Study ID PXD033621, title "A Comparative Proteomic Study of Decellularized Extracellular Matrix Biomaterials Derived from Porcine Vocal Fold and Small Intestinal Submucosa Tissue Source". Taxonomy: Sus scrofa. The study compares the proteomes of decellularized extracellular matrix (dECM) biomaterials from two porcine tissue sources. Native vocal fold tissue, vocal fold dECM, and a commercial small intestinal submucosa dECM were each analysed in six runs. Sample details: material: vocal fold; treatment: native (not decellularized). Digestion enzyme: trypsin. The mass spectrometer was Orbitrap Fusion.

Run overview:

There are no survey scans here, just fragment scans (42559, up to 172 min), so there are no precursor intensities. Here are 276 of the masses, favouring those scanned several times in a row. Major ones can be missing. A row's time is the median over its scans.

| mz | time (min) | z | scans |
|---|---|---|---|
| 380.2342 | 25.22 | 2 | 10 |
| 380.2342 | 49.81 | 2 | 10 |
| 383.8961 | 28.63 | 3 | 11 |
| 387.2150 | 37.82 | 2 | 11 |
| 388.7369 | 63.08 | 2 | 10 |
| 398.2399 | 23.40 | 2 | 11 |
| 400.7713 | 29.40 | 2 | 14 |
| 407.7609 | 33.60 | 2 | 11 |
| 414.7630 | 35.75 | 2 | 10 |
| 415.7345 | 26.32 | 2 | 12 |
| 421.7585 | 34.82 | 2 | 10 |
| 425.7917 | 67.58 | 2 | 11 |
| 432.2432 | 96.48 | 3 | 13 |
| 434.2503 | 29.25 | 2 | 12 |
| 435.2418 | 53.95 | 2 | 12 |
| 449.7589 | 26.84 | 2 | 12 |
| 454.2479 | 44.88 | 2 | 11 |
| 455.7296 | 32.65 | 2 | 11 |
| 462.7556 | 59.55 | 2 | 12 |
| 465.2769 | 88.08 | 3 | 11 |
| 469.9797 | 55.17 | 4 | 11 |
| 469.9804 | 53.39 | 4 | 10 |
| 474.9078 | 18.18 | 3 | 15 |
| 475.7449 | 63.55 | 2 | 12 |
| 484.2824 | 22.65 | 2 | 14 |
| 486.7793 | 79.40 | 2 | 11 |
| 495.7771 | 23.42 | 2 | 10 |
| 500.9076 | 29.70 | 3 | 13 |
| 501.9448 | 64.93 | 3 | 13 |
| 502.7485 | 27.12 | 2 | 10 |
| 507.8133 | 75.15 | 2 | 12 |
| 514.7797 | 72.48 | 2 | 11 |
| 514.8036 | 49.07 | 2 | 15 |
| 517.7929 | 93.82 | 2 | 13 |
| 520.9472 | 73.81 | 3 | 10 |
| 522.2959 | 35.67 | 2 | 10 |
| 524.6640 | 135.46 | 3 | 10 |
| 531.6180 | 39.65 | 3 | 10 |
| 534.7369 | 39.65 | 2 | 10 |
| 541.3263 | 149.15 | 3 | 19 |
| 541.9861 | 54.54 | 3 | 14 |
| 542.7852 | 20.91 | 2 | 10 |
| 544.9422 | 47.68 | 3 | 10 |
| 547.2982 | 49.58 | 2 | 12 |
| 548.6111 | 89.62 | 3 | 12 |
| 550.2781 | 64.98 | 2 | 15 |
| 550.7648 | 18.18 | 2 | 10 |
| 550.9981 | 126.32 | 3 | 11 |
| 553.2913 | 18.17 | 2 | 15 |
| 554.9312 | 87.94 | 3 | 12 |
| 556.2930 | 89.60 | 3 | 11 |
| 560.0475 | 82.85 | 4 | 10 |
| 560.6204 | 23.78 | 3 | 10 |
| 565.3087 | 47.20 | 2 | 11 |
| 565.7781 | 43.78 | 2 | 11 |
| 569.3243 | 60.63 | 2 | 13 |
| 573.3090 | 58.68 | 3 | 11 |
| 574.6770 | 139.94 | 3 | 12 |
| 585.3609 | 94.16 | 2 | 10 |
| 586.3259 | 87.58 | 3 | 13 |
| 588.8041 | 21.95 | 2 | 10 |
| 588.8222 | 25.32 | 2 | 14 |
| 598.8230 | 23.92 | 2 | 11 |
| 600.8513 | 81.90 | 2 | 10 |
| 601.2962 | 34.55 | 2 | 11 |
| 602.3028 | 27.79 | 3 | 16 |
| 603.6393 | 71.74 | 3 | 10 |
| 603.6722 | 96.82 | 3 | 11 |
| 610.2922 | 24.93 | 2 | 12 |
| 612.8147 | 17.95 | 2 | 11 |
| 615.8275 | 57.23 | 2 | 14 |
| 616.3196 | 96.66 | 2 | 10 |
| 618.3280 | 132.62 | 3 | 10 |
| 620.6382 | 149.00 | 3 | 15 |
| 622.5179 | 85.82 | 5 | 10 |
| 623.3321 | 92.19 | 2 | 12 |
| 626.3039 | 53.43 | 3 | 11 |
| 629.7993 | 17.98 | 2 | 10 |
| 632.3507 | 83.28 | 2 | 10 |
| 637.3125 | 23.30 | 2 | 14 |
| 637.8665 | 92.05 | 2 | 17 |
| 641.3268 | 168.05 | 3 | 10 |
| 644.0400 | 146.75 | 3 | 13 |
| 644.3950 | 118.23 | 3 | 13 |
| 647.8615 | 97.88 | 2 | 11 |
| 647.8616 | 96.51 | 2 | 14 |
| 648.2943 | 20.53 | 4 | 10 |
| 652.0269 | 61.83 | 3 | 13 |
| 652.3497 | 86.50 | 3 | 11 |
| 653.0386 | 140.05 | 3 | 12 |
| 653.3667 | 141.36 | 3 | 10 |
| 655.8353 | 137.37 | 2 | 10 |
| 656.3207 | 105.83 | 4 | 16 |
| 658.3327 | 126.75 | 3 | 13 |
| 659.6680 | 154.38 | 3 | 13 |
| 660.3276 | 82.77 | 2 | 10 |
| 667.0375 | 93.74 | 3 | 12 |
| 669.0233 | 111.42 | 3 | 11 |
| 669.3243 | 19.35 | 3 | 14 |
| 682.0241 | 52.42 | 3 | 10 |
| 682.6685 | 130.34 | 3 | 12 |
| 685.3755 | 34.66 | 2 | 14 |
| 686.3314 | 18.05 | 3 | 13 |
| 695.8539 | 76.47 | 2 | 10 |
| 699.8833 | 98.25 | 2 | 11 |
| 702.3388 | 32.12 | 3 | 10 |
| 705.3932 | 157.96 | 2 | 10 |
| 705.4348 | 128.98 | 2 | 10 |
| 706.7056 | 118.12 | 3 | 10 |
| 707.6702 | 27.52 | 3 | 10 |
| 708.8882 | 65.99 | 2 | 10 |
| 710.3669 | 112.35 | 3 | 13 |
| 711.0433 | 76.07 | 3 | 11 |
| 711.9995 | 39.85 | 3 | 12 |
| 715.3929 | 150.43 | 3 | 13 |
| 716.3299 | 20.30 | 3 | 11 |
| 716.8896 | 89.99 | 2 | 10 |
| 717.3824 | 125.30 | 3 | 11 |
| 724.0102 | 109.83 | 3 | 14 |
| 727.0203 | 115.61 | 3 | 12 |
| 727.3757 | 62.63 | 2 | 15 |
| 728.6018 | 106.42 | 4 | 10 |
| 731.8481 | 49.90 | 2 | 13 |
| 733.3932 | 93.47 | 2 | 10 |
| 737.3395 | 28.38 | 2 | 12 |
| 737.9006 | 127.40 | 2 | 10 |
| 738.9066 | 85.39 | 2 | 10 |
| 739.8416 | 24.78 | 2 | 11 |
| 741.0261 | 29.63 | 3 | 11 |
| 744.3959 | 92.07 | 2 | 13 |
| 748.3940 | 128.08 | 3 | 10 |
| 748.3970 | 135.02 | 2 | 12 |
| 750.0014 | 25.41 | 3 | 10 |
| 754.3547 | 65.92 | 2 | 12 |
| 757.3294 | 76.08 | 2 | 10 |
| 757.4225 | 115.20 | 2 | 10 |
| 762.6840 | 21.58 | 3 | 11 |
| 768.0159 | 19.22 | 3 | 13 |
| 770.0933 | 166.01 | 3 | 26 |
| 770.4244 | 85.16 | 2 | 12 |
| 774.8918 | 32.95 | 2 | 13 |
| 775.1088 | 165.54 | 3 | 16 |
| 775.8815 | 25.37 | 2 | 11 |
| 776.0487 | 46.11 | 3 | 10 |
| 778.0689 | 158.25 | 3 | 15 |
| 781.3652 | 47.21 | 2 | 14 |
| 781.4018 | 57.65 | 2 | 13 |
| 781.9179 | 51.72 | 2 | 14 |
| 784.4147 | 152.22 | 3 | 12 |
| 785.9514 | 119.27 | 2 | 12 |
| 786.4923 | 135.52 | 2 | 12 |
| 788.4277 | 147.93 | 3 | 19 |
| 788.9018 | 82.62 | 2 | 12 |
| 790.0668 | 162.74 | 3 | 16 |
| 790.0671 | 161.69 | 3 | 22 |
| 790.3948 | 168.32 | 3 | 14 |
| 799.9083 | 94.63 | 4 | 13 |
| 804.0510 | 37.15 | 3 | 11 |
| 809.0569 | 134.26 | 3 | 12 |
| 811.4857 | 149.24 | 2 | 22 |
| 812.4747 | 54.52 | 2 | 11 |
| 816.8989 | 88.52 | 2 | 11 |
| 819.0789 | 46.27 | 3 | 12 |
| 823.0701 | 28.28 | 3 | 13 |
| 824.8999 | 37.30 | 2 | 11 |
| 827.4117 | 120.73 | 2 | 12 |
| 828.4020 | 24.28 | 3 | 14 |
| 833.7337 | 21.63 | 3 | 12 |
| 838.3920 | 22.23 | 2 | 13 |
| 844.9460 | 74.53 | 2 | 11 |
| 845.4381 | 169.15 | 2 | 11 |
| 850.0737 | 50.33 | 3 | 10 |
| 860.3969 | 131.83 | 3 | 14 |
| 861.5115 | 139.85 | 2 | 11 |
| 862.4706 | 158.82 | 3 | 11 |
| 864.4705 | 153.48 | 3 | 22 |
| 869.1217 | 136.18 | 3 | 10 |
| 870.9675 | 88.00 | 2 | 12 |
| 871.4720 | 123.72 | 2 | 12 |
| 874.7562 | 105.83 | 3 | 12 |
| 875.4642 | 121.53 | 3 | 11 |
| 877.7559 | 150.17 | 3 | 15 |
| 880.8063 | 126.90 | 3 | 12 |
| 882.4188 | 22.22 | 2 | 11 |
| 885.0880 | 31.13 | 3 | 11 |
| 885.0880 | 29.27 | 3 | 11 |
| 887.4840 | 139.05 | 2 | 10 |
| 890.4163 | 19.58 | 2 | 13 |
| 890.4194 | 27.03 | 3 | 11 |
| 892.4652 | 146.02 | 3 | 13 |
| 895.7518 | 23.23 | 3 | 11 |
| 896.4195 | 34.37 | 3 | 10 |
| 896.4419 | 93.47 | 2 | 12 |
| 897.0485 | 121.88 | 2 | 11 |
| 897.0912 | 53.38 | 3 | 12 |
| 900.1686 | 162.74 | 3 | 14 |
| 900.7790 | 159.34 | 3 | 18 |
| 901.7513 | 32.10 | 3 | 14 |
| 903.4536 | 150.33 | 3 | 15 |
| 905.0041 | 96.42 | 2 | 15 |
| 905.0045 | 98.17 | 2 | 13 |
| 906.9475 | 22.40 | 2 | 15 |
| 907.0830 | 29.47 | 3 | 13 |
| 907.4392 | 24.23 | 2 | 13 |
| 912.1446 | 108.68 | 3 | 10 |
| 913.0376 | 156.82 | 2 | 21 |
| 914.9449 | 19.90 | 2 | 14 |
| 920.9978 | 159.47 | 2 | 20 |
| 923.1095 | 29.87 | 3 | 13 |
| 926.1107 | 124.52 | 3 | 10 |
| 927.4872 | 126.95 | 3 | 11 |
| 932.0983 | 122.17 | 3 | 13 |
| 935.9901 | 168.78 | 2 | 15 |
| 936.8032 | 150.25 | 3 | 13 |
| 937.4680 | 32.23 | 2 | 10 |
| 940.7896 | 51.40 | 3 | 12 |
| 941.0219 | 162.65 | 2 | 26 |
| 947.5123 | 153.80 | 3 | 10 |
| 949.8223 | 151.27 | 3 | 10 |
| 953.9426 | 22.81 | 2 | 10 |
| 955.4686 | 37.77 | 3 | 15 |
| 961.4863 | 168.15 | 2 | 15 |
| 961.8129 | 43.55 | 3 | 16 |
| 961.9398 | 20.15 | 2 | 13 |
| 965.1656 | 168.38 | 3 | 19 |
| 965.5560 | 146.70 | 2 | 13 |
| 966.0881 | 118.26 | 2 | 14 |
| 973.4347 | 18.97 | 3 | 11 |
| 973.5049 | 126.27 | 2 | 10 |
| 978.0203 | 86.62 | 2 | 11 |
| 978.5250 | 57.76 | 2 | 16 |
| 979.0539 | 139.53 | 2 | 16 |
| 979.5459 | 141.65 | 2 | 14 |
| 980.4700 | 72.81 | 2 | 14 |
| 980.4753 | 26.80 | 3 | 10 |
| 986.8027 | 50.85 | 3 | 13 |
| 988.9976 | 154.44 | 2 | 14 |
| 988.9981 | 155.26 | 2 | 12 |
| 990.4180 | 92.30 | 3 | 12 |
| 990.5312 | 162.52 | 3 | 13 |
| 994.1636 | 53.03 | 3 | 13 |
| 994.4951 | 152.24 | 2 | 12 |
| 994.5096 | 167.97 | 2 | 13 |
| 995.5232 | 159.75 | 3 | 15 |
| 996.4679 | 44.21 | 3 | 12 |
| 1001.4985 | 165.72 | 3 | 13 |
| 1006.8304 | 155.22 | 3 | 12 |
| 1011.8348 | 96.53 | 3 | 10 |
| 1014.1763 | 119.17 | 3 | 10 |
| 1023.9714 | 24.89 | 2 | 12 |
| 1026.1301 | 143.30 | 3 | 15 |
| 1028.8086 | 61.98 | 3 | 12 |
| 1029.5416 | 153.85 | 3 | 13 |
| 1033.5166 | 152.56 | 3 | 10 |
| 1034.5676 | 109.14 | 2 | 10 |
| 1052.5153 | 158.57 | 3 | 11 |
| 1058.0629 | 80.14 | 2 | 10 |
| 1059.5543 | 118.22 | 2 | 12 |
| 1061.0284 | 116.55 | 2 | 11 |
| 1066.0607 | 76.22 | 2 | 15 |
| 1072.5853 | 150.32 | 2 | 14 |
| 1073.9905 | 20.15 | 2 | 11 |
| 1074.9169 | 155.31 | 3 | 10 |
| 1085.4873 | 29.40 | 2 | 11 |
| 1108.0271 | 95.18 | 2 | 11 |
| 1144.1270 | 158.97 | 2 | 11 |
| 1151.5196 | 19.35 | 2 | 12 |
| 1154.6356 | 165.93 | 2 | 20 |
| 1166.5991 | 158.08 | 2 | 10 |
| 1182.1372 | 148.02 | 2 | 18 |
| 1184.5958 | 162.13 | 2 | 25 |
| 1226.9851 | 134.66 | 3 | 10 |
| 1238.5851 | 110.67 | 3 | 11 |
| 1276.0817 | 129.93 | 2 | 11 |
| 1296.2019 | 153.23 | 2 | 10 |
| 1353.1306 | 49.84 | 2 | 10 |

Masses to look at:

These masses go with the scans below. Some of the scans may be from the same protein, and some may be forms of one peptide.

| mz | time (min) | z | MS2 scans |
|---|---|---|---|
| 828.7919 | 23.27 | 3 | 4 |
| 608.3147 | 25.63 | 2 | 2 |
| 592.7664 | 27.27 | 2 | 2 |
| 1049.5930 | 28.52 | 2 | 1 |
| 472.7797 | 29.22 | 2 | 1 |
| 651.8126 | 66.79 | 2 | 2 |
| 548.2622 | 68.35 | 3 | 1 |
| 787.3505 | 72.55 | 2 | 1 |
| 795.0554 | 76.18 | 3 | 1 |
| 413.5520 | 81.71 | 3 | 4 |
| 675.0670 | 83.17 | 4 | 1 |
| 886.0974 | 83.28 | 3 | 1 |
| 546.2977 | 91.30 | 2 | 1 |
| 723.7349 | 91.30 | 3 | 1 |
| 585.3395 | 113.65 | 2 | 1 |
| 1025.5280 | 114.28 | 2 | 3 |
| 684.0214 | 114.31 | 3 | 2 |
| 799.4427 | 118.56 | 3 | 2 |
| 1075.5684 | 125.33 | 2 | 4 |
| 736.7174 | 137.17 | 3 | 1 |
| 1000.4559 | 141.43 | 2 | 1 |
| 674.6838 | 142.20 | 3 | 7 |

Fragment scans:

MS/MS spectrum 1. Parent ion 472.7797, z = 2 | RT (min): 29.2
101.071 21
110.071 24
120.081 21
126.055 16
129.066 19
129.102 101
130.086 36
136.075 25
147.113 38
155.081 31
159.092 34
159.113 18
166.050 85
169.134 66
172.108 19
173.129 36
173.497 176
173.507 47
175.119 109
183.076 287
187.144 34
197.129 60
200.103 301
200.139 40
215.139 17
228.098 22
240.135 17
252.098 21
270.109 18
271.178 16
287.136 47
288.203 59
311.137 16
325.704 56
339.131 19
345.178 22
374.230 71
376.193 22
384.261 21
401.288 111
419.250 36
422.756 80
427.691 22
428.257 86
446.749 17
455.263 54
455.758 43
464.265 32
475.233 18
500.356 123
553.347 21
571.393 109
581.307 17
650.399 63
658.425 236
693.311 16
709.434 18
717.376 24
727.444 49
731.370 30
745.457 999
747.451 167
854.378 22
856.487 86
Assignments: {"175.119": "y1 +R", "288.203": "y2 +L", "401.288": "y3 +L", "500.356": "y4 +V", "571.393": "y5 +A", "658.425": "y6 +S", "745.457": "y7 +S", "200.103": "b2 +AQ", "287.136": "b3 +S", "271.178": "y2-NH3", "384.261": "y3-NH3", "727.444": "y7-H2O", "856.487": "y8-NH3", "428.257": "y8-H2O^2", "183.076": "b2-NH3", "270.109": "b3-NH3", "172.108": "a2", "464.265": "precursor-NH3^2", "345.178": "internal-SSAV", "101.071": "Imm-Q"}
Leading candidate: AQSSAVLLR - 0.99
Protein: Enoyl-CoA delta isomerase 2 (A0A4X1SLN2)

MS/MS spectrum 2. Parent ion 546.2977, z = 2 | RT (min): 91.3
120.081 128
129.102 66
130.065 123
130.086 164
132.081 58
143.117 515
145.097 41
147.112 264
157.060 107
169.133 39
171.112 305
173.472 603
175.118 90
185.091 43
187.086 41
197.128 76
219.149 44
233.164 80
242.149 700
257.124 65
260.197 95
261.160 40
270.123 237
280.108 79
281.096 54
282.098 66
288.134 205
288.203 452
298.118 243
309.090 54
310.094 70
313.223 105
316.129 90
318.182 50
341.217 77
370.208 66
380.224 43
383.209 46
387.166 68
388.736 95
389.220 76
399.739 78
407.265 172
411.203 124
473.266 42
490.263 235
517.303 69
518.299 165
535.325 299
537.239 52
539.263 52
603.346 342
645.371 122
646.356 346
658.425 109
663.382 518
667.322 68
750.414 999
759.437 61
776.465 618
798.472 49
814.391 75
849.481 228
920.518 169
Assignments: {"147.112": "y1 +K", "260.197": "y2 +I", "407.265": "y3 +F", "535.325": "y4 +Q", "663.382": "y5 +Q", "776.465": "y6 +L", "388.736": "y6^2", "316.129": "b2 +EW", "129.102": "y1-H2O", "130.086": "y1-NH3", "518.299": "y4-NH3", "646.356": "y5-NH3", "759.437": "y6-NH3", "380.224": "y6-NH3^2", "473.266": "y7-NH3^2", "298.118": "b2-H2O", "411.203": "b3-H2O", "539.263": "b4-H2O", "667.322": "b5-H2O", "814.391": "b6-H2O", "288.134": "a2", "370.208": "internal-LQQ", "389.220": "internal-QFI", "120.081": "Imm-F"}
Leading candidate: EWLQQFIK - 0.99
Protein: Ethylmalonyl-CoA decarboxylase (ECHDC1, A0A4X1UC77)
Another precursor seems to contribute: GLAVFISDIR/2 at m/z 545.82, with b2 171.112, y1 175.118, b3 242.149, y2 288.203, b4 341.217, y4 490.263, y5 603.346, y6 750.414, y7 849.481, y8 920.518

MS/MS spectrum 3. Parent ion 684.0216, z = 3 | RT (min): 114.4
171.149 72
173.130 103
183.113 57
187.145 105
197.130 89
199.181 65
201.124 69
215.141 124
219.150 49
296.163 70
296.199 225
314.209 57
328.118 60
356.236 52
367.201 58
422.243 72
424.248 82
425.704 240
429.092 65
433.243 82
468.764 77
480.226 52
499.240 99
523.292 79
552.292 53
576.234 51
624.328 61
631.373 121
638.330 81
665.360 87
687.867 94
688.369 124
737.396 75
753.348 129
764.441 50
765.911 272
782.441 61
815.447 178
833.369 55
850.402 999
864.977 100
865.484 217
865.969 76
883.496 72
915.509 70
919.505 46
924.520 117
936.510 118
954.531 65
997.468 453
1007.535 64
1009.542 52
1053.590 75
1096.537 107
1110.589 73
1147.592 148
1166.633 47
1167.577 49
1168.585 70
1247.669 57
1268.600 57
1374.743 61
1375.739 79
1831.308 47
Assignments: {"422.243": "y3 +FQK", "523.292": "y4 +T", "753.348": "y6 +DD", "850.402": "y7 +P", "425.704": "y7^2", "997.468": "y8 +F", "499.240": "y8^2", "1096.537": "y9 +V", "1167.577": "y10 +A", "782.441": "b8", "883.496": "b9 +T", "954.531": "b10 +A", "833.369": "y7-NH3", "296.163": "b3-H2O", "367.201": "b4-H2O", "665.360": "b7-H2O", "764.441": "b8-H2O", "865.484": "b9-H2O", "173.130": "internal-VT-CO", "183.113": "internal-VT-H2O", "201.124": "internal-VT", "296.199": "internal-LVT-H2O", "314.209": "internal-LVT", "328.118": "internal-PDD", "576.234": "internal-PDDTF", "1168.585": "y10 isotope"}
Leading candidate: EALAQGLVTAVFPDDTFQK - 0.90
Protein: Enoyl-CoA delta isomerase 2 (A0A4X1SLN2)

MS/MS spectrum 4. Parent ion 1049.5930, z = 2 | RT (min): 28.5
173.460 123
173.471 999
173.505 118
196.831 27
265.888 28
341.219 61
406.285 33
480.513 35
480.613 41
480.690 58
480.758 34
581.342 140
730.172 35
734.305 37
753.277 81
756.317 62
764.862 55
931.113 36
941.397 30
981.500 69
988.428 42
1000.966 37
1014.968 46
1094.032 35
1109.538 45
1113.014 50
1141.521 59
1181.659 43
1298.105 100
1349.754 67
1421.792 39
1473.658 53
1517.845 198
Assignments: {"341.219": "y3 +PPK", "1181.659": "y13", "1349.754": "y15 +PA", "1517.845": "y17 +PA", "581.342": "b7", "1421.792": "b17"}
Leading candidate: KPAAAAAPAPAPAPAPAPAPAPPK - 0.60
Protein: Myosin light chain 1/3, skeletal muscle isoform (A0A8D1JT38), if the peptide is right

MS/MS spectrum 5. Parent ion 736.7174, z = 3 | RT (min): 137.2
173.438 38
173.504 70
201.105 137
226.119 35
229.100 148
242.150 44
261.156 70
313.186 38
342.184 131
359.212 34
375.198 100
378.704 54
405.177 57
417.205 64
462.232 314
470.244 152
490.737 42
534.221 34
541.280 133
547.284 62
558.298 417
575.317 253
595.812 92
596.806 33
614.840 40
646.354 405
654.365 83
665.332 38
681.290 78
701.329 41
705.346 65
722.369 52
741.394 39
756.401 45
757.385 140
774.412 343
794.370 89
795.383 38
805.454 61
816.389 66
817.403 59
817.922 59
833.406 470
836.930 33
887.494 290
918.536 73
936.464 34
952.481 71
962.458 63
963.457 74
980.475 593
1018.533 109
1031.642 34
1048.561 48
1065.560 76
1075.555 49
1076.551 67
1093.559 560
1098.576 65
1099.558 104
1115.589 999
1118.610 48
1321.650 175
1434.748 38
Assignments: {"261.156": "y2 +NK", "375.198": "y3 +N", "462.232": "y4 +S", "575.317": "y5 +I", "646.354": "y6 +A", "774.412": "y7 +Q", "887.494": "y8 +L", "1018.533": "y9 +M", "1115.589": "y10 +P", "558.298": "y10^2", "614.840": "y11^2 +L", "705.346": "b5", "833.406": "b6 +Q", "417.205": "b6^2", "980.475": "b7 +F", "490.737": "b7^2", "1093.559": "b8 +L", "547.284": "b8^2", "595.812": "b9^2 +P", "1321.650": "b10 +M", "1434.748": "b11 +L", "756.401": "y7-H2O", "757.385": "y7-NH3", "378.704": "y7-H2O^2", "962.458": "b7-H2O", "1075.555": "b8-H2O", "952.481": "a7", "1065.560": "a8", "201.105": "internal-PM-CO", "229.100": "internal-PM", "242.150": "internal-LQ", "313.186": "internal-LQA", "342.184": "internal-LPM", "405.177": "internal-FEQ", "470.244": "internal-PMLQ", "534.221": "internal-EFEQ", "541.280": "internal-PMLQA", "654.365": "internal-PMLQAI", "963.457": "b7-H2O isotope"}
Leading candidate: K(cm)IEFEQFLPMLQAISNNK - 0.70
Protein: Myosin light chain 1/3, skeletal muscle isoform (A0A8D1JT38), if the peptide is right

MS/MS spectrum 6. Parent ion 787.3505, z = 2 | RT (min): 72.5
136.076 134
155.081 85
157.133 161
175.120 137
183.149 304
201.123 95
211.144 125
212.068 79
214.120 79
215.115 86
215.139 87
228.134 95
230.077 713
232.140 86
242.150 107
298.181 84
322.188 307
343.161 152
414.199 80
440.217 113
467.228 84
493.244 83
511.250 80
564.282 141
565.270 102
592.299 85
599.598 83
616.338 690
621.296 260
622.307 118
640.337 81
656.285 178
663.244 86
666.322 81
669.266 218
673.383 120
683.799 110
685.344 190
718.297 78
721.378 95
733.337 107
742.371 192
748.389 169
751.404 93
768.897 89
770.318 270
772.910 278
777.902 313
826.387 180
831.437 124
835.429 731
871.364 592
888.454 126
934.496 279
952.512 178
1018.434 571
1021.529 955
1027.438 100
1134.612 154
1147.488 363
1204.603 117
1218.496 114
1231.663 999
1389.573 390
Assignments: {"175.120": "y1 +R", "322.188": "y2 +F", "669.266": "y5 +AC(cm)D", "770.318": "y6 +T", "871.364": "y7 +T", "1018.434": "y8 +F", "1147.488": "y9 +E", "1218.496": "y10 +A", "1389.573": "y13 +GGG", "242.150": "b3 +ALG", "157.133": "a2", "228.134": "internal-LGG"}
Leading candidate: ALGGGAEFTTAC(cm)DFR - 0.99
Protein: Ethylmalonyl-CoA decarboxylase (ECHDC1, A0A4X1UC77)

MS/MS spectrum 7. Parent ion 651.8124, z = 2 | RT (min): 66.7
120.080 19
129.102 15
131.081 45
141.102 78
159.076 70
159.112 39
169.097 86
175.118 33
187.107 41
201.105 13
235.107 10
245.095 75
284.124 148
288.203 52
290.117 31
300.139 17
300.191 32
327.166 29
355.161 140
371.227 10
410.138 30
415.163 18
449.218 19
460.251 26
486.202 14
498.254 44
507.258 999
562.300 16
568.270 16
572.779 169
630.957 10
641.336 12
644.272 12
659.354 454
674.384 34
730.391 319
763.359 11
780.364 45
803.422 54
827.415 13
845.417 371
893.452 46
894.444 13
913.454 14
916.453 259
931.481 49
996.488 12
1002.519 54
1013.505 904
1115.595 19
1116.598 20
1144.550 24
Assignments: {"175.118": "y1 +R", "288.203": "y2 +L", "449.218": "y3 +C(cm)", "562.300": "y4 +L", "659.354": "y5 +P", "730.391": "y6 +A", "845.417": "y7 +D", "916.453": "y8 +A", "1013.505": "y9 +P", "507.258": "y9^2", "1144.550": "y10 +M", "572.779": "y10^2", "159.076": "b2 +SA", "290.117": "b3 +M", "644.272": "b7", "827.415": "y7-H2O", "996.488": "y9-NH3", "498.254": "y9-H2O^2", "131.081": "a2", "141.102": "internal-PA-CO", "169.097": "internal-PA", "284.124": "internal-PAD", "300.139": "internal-AMP", "355.161": "internal-PADA", "415.163": "internal-MPAD"}
Leading candidate: SAMPADAPLC(cm)LR - 0.99
Protein: Fibromodulin (FMOD, A0A8D1W6S0)
Another precursor seems to contribute: SVLAQETLGDLR/2 at m/z 651.36, with b2 187.107, b3 300.191, b4 371.227, y4 460.251, y6 674.384, y7 803.422, y8 931.481, y9 1002.519

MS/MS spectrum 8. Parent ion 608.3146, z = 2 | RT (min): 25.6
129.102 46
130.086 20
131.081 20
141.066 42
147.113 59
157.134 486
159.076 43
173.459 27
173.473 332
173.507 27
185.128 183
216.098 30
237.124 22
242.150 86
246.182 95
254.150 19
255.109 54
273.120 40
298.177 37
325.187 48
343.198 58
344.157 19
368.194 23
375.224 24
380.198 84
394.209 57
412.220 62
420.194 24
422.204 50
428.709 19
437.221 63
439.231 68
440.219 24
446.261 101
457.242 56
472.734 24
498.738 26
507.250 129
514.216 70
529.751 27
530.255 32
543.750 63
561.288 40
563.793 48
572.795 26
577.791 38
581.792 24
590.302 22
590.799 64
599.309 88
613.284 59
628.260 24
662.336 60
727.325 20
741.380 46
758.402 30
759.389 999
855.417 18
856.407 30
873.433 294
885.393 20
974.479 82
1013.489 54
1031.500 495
Assignments: {"147.113": "y1 +K", "246.182": "y2 +V", "375.224": "y3 +E", "446.261": "y4 +A", "561.288": "y5 +N(deam)", "662.336": "y6 +T", "759.389": "y7 +P", "380.198": "y7^2", "873.433": "y8 +N", "437.221": "y8^2", "974.479": "y9 +T", "1031.500": "y10 +G", "572.795": "y11^2 +L", "185.128": "b2 +AL", "242.150": "b3 +G", "343.198": "b4 +T", "457.242": "b5 +N", "129.102": "y1-H2O", "130.086": "y1-NH3", "741.380": "y7-H2O", "855.417": "y8-H2O", "856.407": "y8-NH3", "428.709": "y8-NH3^2", "1013.489": "y10-H2O", "507.250": "y10-H2O^2", "563.793": "y11-H2O^2", "325.187": "b4-H2O", "439.231": "b5-H2O", "157.134": "a2", "599.309": "precursor-H2O^2", "131.081": "internal-GT-CO", "141.066": "internal-GT-H2O", "159.076": "internal-GT", "216.098": "internal-TN", "255.109": "internal-GTN-H2O", "273.120": "internal-GTN", "514.216": "internal-PTN(deam)AE", "613.284": "internal-PTN(deam)AEV"}
Leading candidate: ALGTNPTN(deam)AEVK - 0.99
Protein: Myosin light chain 1/3, skeletal muscle isoform (A0A8D1JT38)

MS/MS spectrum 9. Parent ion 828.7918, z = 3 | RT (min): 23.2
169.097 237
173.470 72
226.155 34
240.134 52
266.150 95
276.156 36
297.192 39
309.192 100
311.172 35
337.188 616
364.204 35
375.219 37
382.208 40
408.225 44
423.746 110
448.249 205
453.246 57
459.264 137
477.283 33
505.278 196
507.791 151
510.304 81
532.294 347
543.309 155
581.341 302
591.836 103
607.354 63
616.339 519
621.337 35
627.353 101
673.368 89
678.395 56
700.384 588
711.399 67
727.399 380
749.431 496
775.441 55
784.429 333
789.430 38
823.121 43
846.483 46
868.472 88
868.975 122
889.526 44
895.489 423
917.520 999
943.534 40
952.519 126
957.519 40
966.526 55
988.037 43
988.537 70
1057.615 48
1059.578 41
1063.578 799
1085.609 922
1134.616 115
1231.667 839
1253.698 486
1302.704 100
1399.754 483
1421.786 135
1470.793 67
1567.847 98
Assignments: {"276.156": "y2 +EK", "727.399": "y6", "364.204": "y6^2", "895.489": "y8 +PA", "448.249": "y8^2", "966.526": "y9 +A", "1063.578": "y10 +P", "532.294": "y10^2", "1134.616": "y11 +A", "1231.667": "y12 +P", "616.339": "y12^2", "1302.704": "y13 +A", "1399.754": "y14 +P", "700.384": "y14^2", "1470.793": "y15 +A", "1567.847": "y16 +P", "784.429": "y16^2", "868.472": "y18^2 +PA", "952.519": "y20^2 +PA", "988.037": "y21^2 +A", "226.155": "b2 +KP", "297.192": "b3 +A", "510.304": "b6 +AAA", "581.341": "b7 +A", "678.395": "b8 +P", "749.431": "b9 +A", "375.219": "b9^2", "846.483": "b10 +P", "423.746": "b10^2", "917.520": "b11 +A", "459.264": "b11^2", "507.791": "b12^2 +P", "1085.609": "b13 +A", "543.309": "b13^2", "591.836": "b14^2 +P", "1253.698": "b15 +A", "627.353": "b15^2", "1421.786": "b17 +PA", "711.399": "b17^2", "889.526": "a11", "1057.615": "a13", "823.121": "precursor-NH3^3", "169.097": "internal-PA", "240.134": "internal-PAA", "266.150": "internal-PAP", "311.172": "internal-PAAA", "337.188": "internal-APAP", "382.208": "internal-PAAAA", "453.246": "internal-PAAAAA", "505.278": "internal-PAPAPA", "868.975": "y18^2 isotope", "988.537": "y21^2 isotope"}
Leading candidate: KPAAAAAPAPAPAPAPAPAPAPPKEEK - 0.99
Protein: Myosin light chain 1/3, skeletal muscle isoform (A0A8D1JT38)

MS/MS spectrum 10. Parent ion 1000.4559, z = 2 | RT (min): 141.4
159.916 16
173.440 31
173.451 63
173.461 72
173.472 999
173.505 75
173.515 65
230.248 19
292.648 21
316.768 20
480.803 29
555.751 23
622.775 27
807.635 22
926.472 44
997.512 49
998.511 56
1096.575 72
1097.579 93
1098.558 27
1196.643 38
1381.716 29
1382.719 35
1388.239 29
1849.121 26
Assignments: {"926.472": "y7", "997.512": "y8 +A", "1096.575": "y9 +V", "1381.716": "y12 +DAV", "998.511": "y8 isotope", "1097.579": "y9 isotope", "1382.719": "y12 isotope"}
Leading candidate: AC(cm)EEQDAVVASFEQLFR - 0.90
Protein: Hyaluronan and proteoglycan link protein 3 (HAPLN3, A0A4X1U6R5)

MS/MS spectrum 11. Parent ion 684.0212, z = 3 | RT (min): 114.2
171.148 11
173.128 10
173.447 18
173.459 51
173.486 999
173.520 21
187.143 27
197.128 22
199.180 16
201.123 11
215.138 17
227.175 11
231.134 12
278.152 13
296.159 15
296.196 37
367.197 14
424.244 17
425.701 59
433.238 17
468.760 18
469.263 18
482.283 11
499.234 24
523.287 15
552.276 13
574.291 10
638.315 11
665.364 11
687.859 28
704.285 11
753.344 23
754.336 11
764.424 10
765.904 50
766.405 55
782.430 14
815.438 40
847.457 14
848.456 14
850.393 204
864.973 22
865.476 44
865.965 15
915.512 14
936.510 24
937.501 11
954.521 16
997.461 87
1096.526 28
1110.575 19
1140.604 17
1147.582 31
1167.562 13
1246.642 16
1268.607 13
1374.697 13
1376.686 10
Same precursor as scan 3 and at about the same time. Shared peaks include scan 3's y4, y6, y7, y7^2, y8, y8^2, y9 and y10.
Assignments: {"523.287": "y4", "638.315": "y5 +D", "753.344": "y6 +D", "850.393": "y7 +P", "425.701": "y7^2", "997.461": "y8 +F", "499.234": "y8^2", "1096.526": "y9 +V", "1167.562": "y10 +A", "1268.607": "y11 +T", "782.430": "b8", "954.521": "b10 +TA", "296.159": "b3-H2O", "367.197": "b4-H2O", "552.276": "b6-H2O", "665.364": "b7-H2O", "764.424": "b8-H2O", "865.476": "b9-H2O", "936.510": "b10-H2O", "937.501": "b10-NH3", "704.285": "internal-PDDTFQ"}
Leading candidate: EALAQGLVTAVFPDDTFQK - 0.90
Protein: Enoyl-CoA delta isomerase 2 (A0A4X1SLN2)

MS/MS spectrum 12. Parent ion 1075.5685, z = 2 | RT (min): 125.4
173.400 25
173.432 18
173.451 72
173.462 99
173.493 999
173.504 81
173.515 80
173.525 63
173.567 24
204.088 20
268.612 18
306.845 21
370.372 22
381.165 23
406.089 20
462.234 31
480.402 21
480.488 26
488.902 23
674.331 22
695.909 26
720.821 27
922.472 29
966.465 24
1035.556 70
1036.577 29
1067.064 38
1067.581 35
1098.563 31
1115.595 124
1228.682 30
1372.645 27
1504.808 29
Assignments: {"462.234": "y4", "1115.595": "y10", "1228.682": "y11 +L", "922.472": "b7", "1035.556": "b8 +L", "1504.808": "b12", "1098.563": "y10-NH3", "1067.064": "precursor-NH3^2"}
Leading candidate: KIEFEQFLPMLQAISNNK - 0.60
Protein: Myosin light chain 1/3, skeletal muscle isoform (A0A8D1JT38), if the peptide is right

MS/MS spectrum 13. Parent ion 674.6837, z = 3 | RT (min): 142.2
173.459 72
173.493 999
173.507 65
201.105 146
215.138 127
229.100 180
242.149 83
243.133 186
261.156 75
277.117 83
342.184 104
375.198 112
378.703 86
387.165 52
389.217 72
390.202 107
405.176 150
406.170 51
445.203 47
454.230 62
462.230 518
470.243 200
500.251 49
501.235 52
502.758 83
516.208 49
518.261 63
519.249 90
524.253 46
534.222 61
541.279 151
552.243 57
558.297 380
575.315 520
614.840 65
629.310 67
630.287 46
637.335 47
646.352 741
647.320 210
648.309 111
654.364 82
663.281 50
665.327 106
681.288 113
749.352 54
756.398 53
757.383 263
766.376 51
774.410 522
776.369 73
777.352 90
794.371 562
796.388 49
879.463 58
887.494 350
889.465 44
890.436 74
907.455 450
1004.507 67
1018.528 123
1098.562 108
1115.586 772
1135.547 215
Assignments: {"261.156": "y2 +NK", "375.198": "y3 +N", "462.230": "y4 +S", "575.315": "y5 +I", "646.352": "y6 +A", "774.410": "y7 +Q", "887.494": "y8 +L", "1018.528": "y9 +M", "1115.586": "y10 +P", "558.297": "y10^2", "614.840": "y11^2 +L", "243.133": "b2 +IE", "390.202": "b3 +F", "519.249": "b4 +E", "794.371": "b6 +QF", "907.455": "b7 +L", "1004.507": "b8 +P", "1135.547": "b9 +M", "445.203": "y4-NH3", "756.398": "y7-H2O", "757.383": "y7-NH3", "378.703": "y7-H2O^2", "1098.562": "y10-NH3", "501.235": "b4-H2O", "777.352": "b6-NH3", "890.436": "b7-NH3", "215.138": "a2", "766.376": "a6", "879.463": "a7", "201.105": "internal-PM-CO", "229.100": "internal-PM", "242.149": "internal-LQ", "277.117": "internal-EF", "342.184": "internal-LPM", "387.165": "internal-FEQ-H2O", "389.217": "internal-QFL", "405.176": "internal-FEQ", "470.243": "internal-PMLQ", "518.261": "internal-EQFL", "534.222": "internal-EFEQ", "541.279": "internal-PMLQA", "552.243": "internal-FEQF", "654.364": "internal-PMLQAI"}
Leading candidate: IEFEQFLPMLQAISNNK - 0.99
Protein: Myosin light chain 1/3, skeletal muscle isoform (A0A8D1JT38)

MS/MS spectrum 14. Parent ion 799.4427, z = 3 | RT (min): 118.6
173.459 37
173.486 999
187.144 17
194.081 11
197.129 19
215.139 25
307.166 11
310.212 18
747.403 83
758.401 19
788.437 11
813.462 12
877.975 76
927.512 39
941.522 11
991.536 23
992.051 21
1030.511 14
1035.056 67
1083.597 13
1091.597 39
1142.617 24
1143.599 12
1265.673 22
Assignments: {"758.401": "y7", "1030.511": "y10 +GTN", "1143.599": "y11 +L", "877.975": "y17^2", "927.512": "y18^2 +V", "991.536": "y19^2 +Q", "1035.056": "y20^2 +S", "1091.597": "y21^2 +L", "215.139": "b2 +IT", "197.129": "b2-H2O", "310.212": "b3-H2O", "187.144": "a2"}
Leading candidate: ITLSQVGDVLRALGTNPTNAEVK - 0.90
Protein: Myosin light chain 1/3, skeletal muscle isoform (A0A8D1JT38)

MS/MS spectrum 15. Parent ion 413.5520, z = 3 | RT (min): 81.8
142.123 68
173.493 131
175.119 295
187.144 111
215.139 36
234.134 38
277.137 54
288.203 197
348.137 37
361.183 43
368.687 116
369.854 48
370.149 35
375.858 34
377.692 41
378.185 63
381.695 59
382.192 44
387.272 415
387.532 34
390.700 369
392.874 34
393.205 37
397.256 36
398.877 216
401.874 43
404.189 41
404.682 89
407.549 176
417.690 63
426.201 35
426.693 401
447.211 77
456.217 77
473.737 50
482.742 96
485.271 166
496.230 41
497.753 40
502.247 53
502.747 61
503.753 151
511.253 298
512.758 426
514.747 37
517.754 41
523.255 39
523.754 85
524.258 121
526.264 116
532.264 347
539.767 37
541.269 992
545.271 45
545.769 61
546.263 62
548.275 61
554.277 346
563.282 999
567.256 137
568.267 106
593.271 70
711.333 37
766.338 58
Relative to scan 14, the neutral mass is about 1157.67 Da lighter. Shared peaks include scan 14's b2. Moved by the same mass, divided by the ion's charge: scan 14's y20^2 to 456.217 (y8^2 here), y21^2 to 512.758 (y9^2 here).
Assignments: {"175.119": "y1 +R", "288.203": "y2 +L", "387.272": "y3 +V", "456.217": "y8^2", "512.758": "y9^2 +L", "563.282": "y10^2 +T", "375.858": "y10^3", "215.139": "b2 +IT", "404.189": "y7-NH3^2", "447.211": "y8-H2O^2", "503.753": "y9-H2O^2", "554.277": "y10-H2O^2", "187.144": "a2", "407.549": "precursor-H2O^3"}
Leading candidate: ITLSQVGDVLR + a calcium ion in place of two protons (+37.947 Da) (site open) - 0.90
Protein: Myosin light chain 1/3, skeletal muscle isoform (A0A8D1JT38)

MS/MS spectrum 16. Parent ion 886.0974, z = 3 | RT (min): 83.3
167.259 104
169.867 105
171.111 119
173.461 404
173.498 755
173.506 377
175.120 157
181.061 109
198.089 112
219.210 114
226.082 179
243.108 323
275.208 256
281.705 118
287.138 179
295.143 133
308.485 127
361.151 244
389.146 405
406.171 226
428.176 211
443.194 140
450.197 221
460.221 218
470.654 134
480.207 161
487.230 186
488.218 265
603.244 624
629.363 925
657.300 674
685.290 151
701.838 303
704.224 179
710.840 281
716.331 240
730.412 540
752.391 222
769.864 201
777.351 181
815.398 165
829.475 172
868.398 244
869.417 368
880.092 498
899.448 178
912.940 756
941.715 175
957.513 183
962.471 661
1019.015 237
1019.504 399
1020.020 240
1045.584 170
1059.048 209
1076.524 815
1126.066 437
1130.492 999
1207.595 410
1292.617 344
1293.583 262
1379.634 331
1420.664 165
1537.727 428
Assignments: {"275.208": "y2 +KK", "629.363": "y6", "730.412": "y7 +T", "829.475": "y8 +V", "1292.617": "y12", "1379.634": "y13 +S", "1537.727": "y15 +SA", "869.417": "y17^2 +SL", "912.940": "y18^2 +S", "962.471": "y19^2 +V", "1019.015": "y20^2 +L", "1076.524": "y21^2 +D", "1126.066": "y22^2 +V", "1207.595": "y23^2 +Y", "243.108": "b2 +QN", "406.171": "b3 +Y", "226.082": "b2-NH3", "389.146": "b3-NH3", "487.230": "b4-H2O", "488.218": "b4-NH3", "603.244": "b5-NH3", "716.331": "b6-NH3", "815.398": "b7-NH3", "880.092": "precursor-H2O^3"}
Leading candidate: QNYVDLVSSLSASSC(cm)SQVTPAADKK - 0.99
Protein: Enoyl-CoA delta isomerase 2 (A0A4X1SLN2)

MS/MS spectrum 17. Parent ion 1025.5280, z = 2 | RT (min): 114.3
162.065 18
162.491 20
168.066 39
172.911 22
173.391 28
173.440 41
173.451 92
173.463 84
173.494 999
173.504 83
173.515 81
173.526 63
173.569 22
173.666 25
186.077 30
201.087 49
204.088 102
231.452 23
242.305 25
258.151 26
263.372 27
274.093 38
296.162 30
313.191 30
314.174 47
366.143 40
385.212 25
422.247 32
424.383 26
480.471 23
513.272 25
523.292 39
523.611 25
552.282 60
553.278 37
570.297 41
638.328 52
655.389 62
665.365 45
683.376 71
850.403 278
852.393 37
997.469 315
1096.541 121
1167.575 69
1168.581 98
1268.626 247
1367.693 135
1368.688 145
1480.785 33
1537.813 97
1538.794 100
Same neutral mass as scan 11, at another charge and at about the same time. The peaks in common include that scan's y4, y5, y7, y8, y9, y10 and y11.
Assignments: {"422.247": "y3 +FQK", "523.292": "y4 +T", "638.328": "y5 +D", "850.403": "y7 +PD", "997.469": "y8 +F", "1096.541": "y9 +V", "1167.575": "y10 +A", "1268.626": "y11 +T", "1367.693": "y12 +V", "1480.785": "y13 +L", "1537.813": "y14 +G", "201.087": "b2 +EA", "314.174": "b3 +L", "385.212": "b4 +A", "513.272": "b5 +Q", "570.297": "b6 +G", "683.376": "b7 +L", "258.151": "y2-NH3", "296.162": "b3-H2O", "552.282": "b6-H2O", "665.365": "b7-H2O", "313.191": "internal-LAQ", "1168.581": "y10 isotope", "1368.688": "y12 isotope"}
Leading candidate: EALAQGLVTAVFPDDTFQK - 0.99
Protein: Enoyl-CoA delta isomerase 2 (A0A4X1SLN2)

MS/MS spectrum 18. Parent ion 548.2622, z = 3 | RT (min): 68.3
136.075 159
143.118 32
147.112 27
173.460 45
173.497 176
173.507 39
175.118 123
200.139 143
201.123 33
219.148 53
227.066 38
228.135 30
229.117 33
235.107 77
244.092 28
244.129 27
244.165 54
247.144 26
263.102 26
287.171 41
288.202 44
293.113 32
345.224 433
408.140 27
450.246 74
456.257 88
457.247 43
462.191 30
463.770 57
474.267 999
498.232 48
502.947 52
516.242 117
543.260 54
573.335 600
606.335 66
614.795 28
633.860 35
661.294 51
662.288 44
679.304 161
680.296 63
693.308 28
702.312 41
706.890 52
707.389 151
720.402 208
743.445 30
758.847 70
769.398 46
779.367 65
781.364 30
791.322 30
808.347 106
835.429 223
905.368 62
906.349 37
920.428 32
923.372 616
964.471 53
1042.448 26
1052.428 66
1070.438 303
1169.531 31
Assignments: {"175.118": "y1 +R", "288.202": "y2 +L", "345.224": "y3 +G", "474.267": "y4 +E", "573.335": "y5 +V", "287.171": "y5^2", "720.402": "y6 +F", "835.429": "y7 +D", "964.471": "y8 +E", "244.129": "b2 +KD", "516.242": "b5 +QGS", "679.304": "b6 +Y", "808.347": "b7 +E", "923.372": "b8 +D", "462.191": "b8^2", "1070.438": "b9 +F", "456.257": "y4-H2O", "498.232": "b5-H2O", "661.294": "b6-H2O", "791.322": "b7-NH3", "905.368": "b8-H2O", "906.349": "b8-NH3", "1052.428": "b9-H2O", "1042.448": "a9", "201.123": "internal-VE-CO", "219.148": "internal-FV-CO", "229.117": "internal-VE", "235.107": "internal-DF-CO", "244.092": "internal-DQ", "247.144": "internal-FV", "263.102": "internal-DF", "293.113": "internal-YE", "408.140": "internal-YED", "136.075": "Imm-Y"}
Leading candidate: KDQGSYEDFVEGLR - 0.99
Protein: Myosin light chain 1/3, skeletal muscle isoform (A0A8D1JT38)

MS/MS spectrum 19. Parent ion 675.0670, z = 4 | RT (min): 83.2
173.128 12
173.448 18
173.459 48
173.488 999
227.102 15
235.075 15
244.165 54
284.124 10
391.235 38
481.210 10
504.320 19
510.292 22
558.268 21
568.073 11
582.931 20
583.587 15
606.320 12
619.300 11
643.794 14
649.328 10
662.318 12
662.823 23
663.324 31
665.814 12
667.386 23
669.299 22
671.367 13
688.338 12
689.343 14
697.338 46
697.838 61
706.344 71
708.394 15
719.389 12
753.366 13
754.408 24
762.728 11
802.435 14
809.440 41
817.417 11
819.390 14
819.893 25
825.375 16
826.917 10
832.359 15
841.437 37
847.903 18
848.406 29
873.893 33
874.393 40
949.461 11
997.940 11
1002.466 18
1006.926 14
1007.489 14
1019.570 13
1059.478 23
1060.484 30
Assignments: {"244.165": "y2 +PK", "391.235": "y3 +F", "504.320": "y4 +I", "667.386": "y5 +Y", "754.408": "y6 +S", "841.437": "y7 +S", "1002.466": "y8 +C(cm)", "1059.478": "y9 +G", "558.268": "b5", "662.823": "b12^2", "706.344": "b13^2 +S", "819.390": "b15^2 +PE", "847.903": "b16^2 +G", "697.338": "b13-H2O^2", "697.838": "b13-NH3^2", "1006.926": "b19-NH3^2", "284.124": "internal-PEG", "663.324": "b12^2 isotope", "819.893": "b15^2 isotope", "848.406": "b16^2 isotope", "1060.484": "y9 isotope"}
Leading candidate: ATFHTPFSHLGQSPEGC(cm)SSYIFPK selected as M+1 - 0.90
Protein: Enoyl-CoA delta isomerase 2 (A0A4X1SLN2)

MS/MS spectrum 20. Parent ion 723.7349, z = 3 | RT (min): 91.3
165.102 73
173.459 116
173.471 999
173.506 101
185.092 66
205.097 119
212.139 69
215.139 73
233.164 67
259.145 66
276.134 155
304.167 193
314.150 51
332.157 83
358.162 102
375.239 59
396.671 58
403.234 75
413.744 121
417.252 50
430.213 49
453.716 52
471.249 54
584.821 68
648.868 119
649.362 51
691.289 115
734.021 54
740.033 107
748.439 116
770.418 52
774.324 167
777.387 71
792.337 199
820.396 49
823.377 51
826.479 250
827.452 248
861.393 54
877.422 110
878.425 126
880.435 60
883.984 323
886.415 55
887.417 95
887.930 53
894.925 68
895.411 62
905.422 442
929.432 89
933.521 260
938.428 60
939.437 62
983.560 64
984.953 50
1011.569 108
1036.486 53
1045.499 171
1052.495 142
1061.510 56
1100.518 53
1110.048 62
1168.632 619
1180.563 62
Assignments: {"826.479": "y7", "413.744": "y7^2", "1168.632": "y11", "584.821": "y11^2", "648.868": "y12^2 +K", "827.452": "y15^2 +DEI", "883.984": "y16^2 +L", "933.521": "y17^2 +V", "1011.569": "y19^2 +GV", "205.097": "b2 +FG", "304.167": "b3 +V", "403.234": "b4 +V", "983.560": "b9-H2O", "375.239": "a4", "358.162": "internal-LDE"}
Leading candidate: FGVVLDEIKPSSAPELQAIR - 0.90
Protein: Coatomer subunit epsilon (A0A8D1ND74)

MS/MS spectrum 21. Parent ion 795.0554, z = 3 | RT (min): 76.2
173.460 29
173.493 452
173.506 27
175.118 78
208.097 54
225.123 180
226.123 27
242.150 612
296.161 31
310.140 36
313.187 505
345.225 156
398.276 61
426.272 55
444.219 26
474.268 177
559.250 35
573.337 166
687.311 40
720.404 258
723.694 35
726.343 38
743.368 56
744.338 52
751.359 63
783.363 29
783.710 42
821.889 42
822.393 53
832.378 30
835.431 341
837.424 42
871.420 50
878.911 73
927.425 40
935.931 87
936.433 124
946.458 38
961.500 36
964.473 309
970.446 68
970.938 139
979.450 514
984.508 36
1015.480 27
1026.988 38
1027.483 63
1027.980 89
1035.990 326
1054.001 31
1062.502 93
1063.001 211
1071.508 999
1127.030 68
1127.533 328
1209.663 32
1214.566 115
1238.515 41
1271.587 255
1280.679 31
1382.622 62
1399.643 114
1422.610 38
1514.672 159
Against scan 18, the neutral mass is about 740.38 Da heavier. Recurring here: that scan's y1, y3, y4, y5, y6, y7 and y8. Moved by the same mass, divided by the ion's charge: scan 18's b2 to 984.508 (b9 here), b8^2 to 832.378 (b15^2 here).
Assignments: {"175.118": "y1 +R", "345.225": "y3 +GL", "474.268": "y4 +E", "573.337": "y5 +V", "720.404": "y6 +F", "835.431": "y7 +D", "964.473": "y8 +E", "1127.533": "y9 +Y", "1214.566": "y10 +S", "1271.587": "y11 +G", "1399.643": "y12 +Q", "1514.672": "y13 +D", "821.889": "y14^2 +K", "878.911": "y15^2 +N", "935.931": "y16^2 +N", "979.450": "y17^2 +S", "1035.990": "y18^2 +I", "1071.508": "y19^2 +A", "242.150": "b2 +LQ", "313.187": "b3 +A", "426.272": "b4 +I", "984.508": "b9", "832.378": "b15^2", "946.458": "y8-H2O", "1382.622": "y12-NH3", "927.425": "y16-NH3^2", "970.446": "y17-H2O^2", "970.938": "y17-NH3^2", "1026.988": "y18-H2O^2", "1027.483": "y18-NH3^2", "1062.502": "y19-H2O^2", "1063.001": "y19-NH3^2", "1127.030": "y20-NH3^2", "225.123": "b2-NH3", "296.161": "b3-NH3", "398.276": "a4", "444.219": "internal-SNNK", "822.393": "y14^2 isotope", "936.433": "y16^2 isotope", "1027.980": "y18-NH3^2 isotope"}
Leading candidate: LQAISNNKDQGSYEDFVEGLR - 0.99
Protein: Myosin light chain 1/3, skeletal muscle isoform (A0A8D1JT38)

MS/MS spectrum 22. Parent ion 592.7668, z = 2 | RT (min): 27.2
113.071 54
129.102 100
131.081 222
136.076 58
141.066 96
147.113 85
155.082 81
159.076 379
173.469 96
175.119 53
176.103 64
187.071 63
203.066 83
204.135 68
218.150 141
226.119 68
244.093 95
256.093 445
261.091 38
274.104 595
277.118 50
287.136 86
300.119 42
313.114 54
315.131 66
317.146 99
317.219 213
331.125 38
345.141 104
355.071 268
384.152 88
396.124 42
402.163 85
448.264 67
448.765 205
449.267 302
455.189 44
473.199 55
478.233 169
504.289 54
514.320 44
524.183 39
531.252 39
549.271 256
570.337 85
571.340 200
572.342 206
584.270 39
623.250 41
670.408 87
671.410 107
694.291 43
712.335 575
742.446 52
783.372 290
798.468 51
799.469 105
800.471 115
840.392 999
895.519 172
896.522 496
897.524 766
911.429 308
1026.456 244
Assignments: {"147.113": "y1 +K", "218.150": "y2 +A", "317.219": "y3 +V", "478.233": "y4 +C(cm)", "549.271": "y5 +A", "712.335": "y6 +Y", "783.372": "y7 +A", "840.392": "y8 +G", "911.429": "y9 +A", "1026.456": "y10 +D", "159.076": "b2 +AS", "274.104": "b3 +D", "345.141": "b4 +A", "402.163": "b5 +G", "473.199": "b6 +A", "129.102": "y1-H2O", "141.066": "b2-H2O", "256.093": "b3-H2O", "384.152": "b5-H2O", "455.189": "b6-H2O", "131.081": "a2", "317.146": "a4", "187.071": "internal-DA", "203.066": "internal-SD", "244.093": "internal-DAG", "261.091": "internal-C(cm)V", "315.131": "internal-DAGA", "331.125": "internal-SDAG", "396.124": "internal-YAC(cm)", "136.076": "Imm-Y"}
Leading candidate: ASDAGAYAC(cm)VAK - 0.99
Protein: Myotilin (MYOT, A0A8D1LJR6)

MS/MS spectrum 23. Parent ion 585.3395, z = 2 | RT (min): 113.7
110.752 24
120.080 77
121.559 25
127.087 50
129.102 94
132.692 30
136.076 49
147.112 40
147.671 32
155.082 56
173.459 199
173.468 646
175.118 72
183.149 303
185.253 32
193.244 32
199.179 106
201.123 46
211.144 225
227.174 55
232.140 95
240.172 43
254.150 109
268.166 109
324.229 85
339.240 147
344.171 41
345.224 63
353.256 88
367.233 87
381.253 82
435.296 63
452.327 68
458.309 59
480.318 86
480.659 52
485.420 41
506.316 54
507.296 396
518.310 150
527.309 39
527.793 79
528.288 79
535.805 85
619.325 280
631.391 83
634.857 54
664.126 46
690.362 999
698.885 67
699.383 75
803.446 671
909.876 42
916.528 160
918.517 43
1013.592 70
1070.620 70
Assignments: {"175.118": "y1 +R", "232.140": "y2 +G", "345.224": "y3 +L", "458.309": "y4 +L", "619.325": "y5 +C(cm)", "690.362": "y6 +A", "803.446": "y7 +L", "916.528": "y8 +L", "1013.592": "y9 +P", "507.296": "y9^2", "535.805": "y10^2 +G", "254.150": "b3 +VGP", "367.233": "b4 +L", "480.318": "b5 +L", "129.102": "a2", "339.240": "a4", "127.087": "internal-GP-CO", "155.082": "internal-GP", "183.149": "internal-PL-CO", "199.179": "internal-LL-CO", "211.144": "internal-PL", "227.174": "internal-LL", "268.166": "internal-GPL", "324.229": "internal-PLL", "381.253": "internal-GPLL"}
Leading candidate: VGPLLAC(cm)LLGR - 0.99
Protein: Lactoperoxidase (LPO, A0A4X1SLW4)

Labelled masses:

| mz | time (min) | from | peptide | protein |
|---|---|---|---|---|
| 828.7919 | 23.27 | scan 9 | KPAAAAAPAPAPAPAPAPAPAPPKEEK | Myosin light chain 1/3, skeletal muscle isoform (A0A8D1JT38) |
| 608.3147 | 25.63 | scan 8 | ALGTNPTN(deam)AEVK | Myosin light chain 1/3, skeletal muscle isoform (A0A8D1JT38) |
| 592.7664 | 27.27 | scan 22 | ASDAGAYAC(cm)VAK | MYOT |
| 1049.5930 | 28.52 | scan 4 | KPAAAAAPAPAPAPAPAPAPAPPK (uncertain) | Myosin light chain 1/3, skeletal muscle isoform (A0A8D1JT38), if the peptide is right |
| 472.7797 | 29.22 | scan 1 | AQSSAVLLR | Enoyl-CoA delta isomerase 2 (A0A4X1SLN2) |
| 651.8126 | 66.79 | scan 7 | SAMPADAPLC(cm)LR | FMOD |
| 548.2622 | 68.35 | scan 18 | KDQGSYEDFVEGLR | Myosin light chain 1/3, skeletal muscle isoform (A0A8D1JT38) |
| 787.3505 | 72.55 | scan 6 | ALGGGAEFTTAC(cm)DFR | ECHDC1 |
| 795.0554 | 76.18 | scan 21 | LQAISNNKDQGSYEDFVEGLR | Myosin light chain 1/3, skeletal muscle isoform (A0A8D1JT38) |
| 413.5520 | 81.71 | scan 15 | ITLSQVGDVLR and a calcium ion in place of two protons (+37.947 Da), position not fixed by the fragments | Myosin light chain 1/3, skeletal muscle isoform (A0A8D1JT38) |
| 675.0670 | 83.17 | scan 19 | ATFHTPFSHLGQSPEGC(cm)SSYIFPK selected as M+1 | Enoyl-CoA delta isomerase 2 (A0A4X1SLN2) |
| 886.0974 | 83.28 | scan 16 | QNYVDLVSSLSASSC(cm)SQVTPAADKK | Enoyl-CoA delta isomerase 2 (A0A4X1SLN2) |
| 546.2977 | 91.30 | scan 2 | EWLQQFIK | ECHDC1 |
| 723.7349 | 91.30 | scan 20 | FGVVLDEIKPSSAPELQAIR | Coatomer subunit epsilon (A0A8D1ND74) |
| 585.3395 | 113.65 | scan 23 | VGPLLAC(cm)LLGR | LPO |
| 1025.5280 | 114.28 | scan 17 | EALAQGLVTAVFPDDTFQK | Enoyl-CoA delta isomerase 2 (A0A4X1SLN2) |
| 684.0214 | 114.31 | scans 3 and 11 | EALAQGLVTAVFPDDTFQK | Enoyl-CoA delta isomerase 2 (A0A4X1SLN2) |
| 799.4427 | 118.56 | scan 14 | ITLSQVGDVLRALGTNPTNAEVK | Myosin light chain 1/3, skeletal muscle isoform (A0A8D1JT38) |
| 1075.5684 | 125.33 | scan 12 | KIEFEQFLPMLQAISNNK (uncertain) | Myosin light chain 1/3, skeletal muscle isoform (A0A8D1JT38), if the peptide is right |
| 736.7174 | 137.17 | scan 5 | K(cm)IEFEQFLPMLQAISNNK (uncertain) | Myosin light chain 1/3, skeletal muscle isoform (A0A8D1JT38), if the peptide is right |
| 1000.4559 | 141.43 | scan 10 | AC(cm)EEQDAVVASFEQLFR | HAPLN3 |
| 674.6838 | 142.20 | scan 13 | IEFEQFLPMLQAISNNK | Myosin light chain 1/3, skeletal muscle isoform (A0A8D1JT38) |

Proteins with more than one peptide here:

- Scans 1, 3, 11, 16, 17 and 19: 4 peptides of Enoyl-CoA delta isomerase 2 (A0A4X1SLN2). These scans cover residues 132-156, 238-246, 287-310 and 331-349 of its 415 residues.
- Scans 2 and 6: 2 peptides of Ethylmalonyl-CoA decarboxylase (ECHDC1, A0A4X1UC77). These scans cover residues 157-171 and 246-253 of its 306 residues.
- Scans 8, 9, 13, 14, 15, 18 and 21: 7 peptides of Myosin light chain 1/3, skeletal muscle isoform (A0A8D1JT38). These scans cover residues 9-35, 83-105 and 121-150 of its 207 residues. Scans 4, 5 and 12 may belong here too.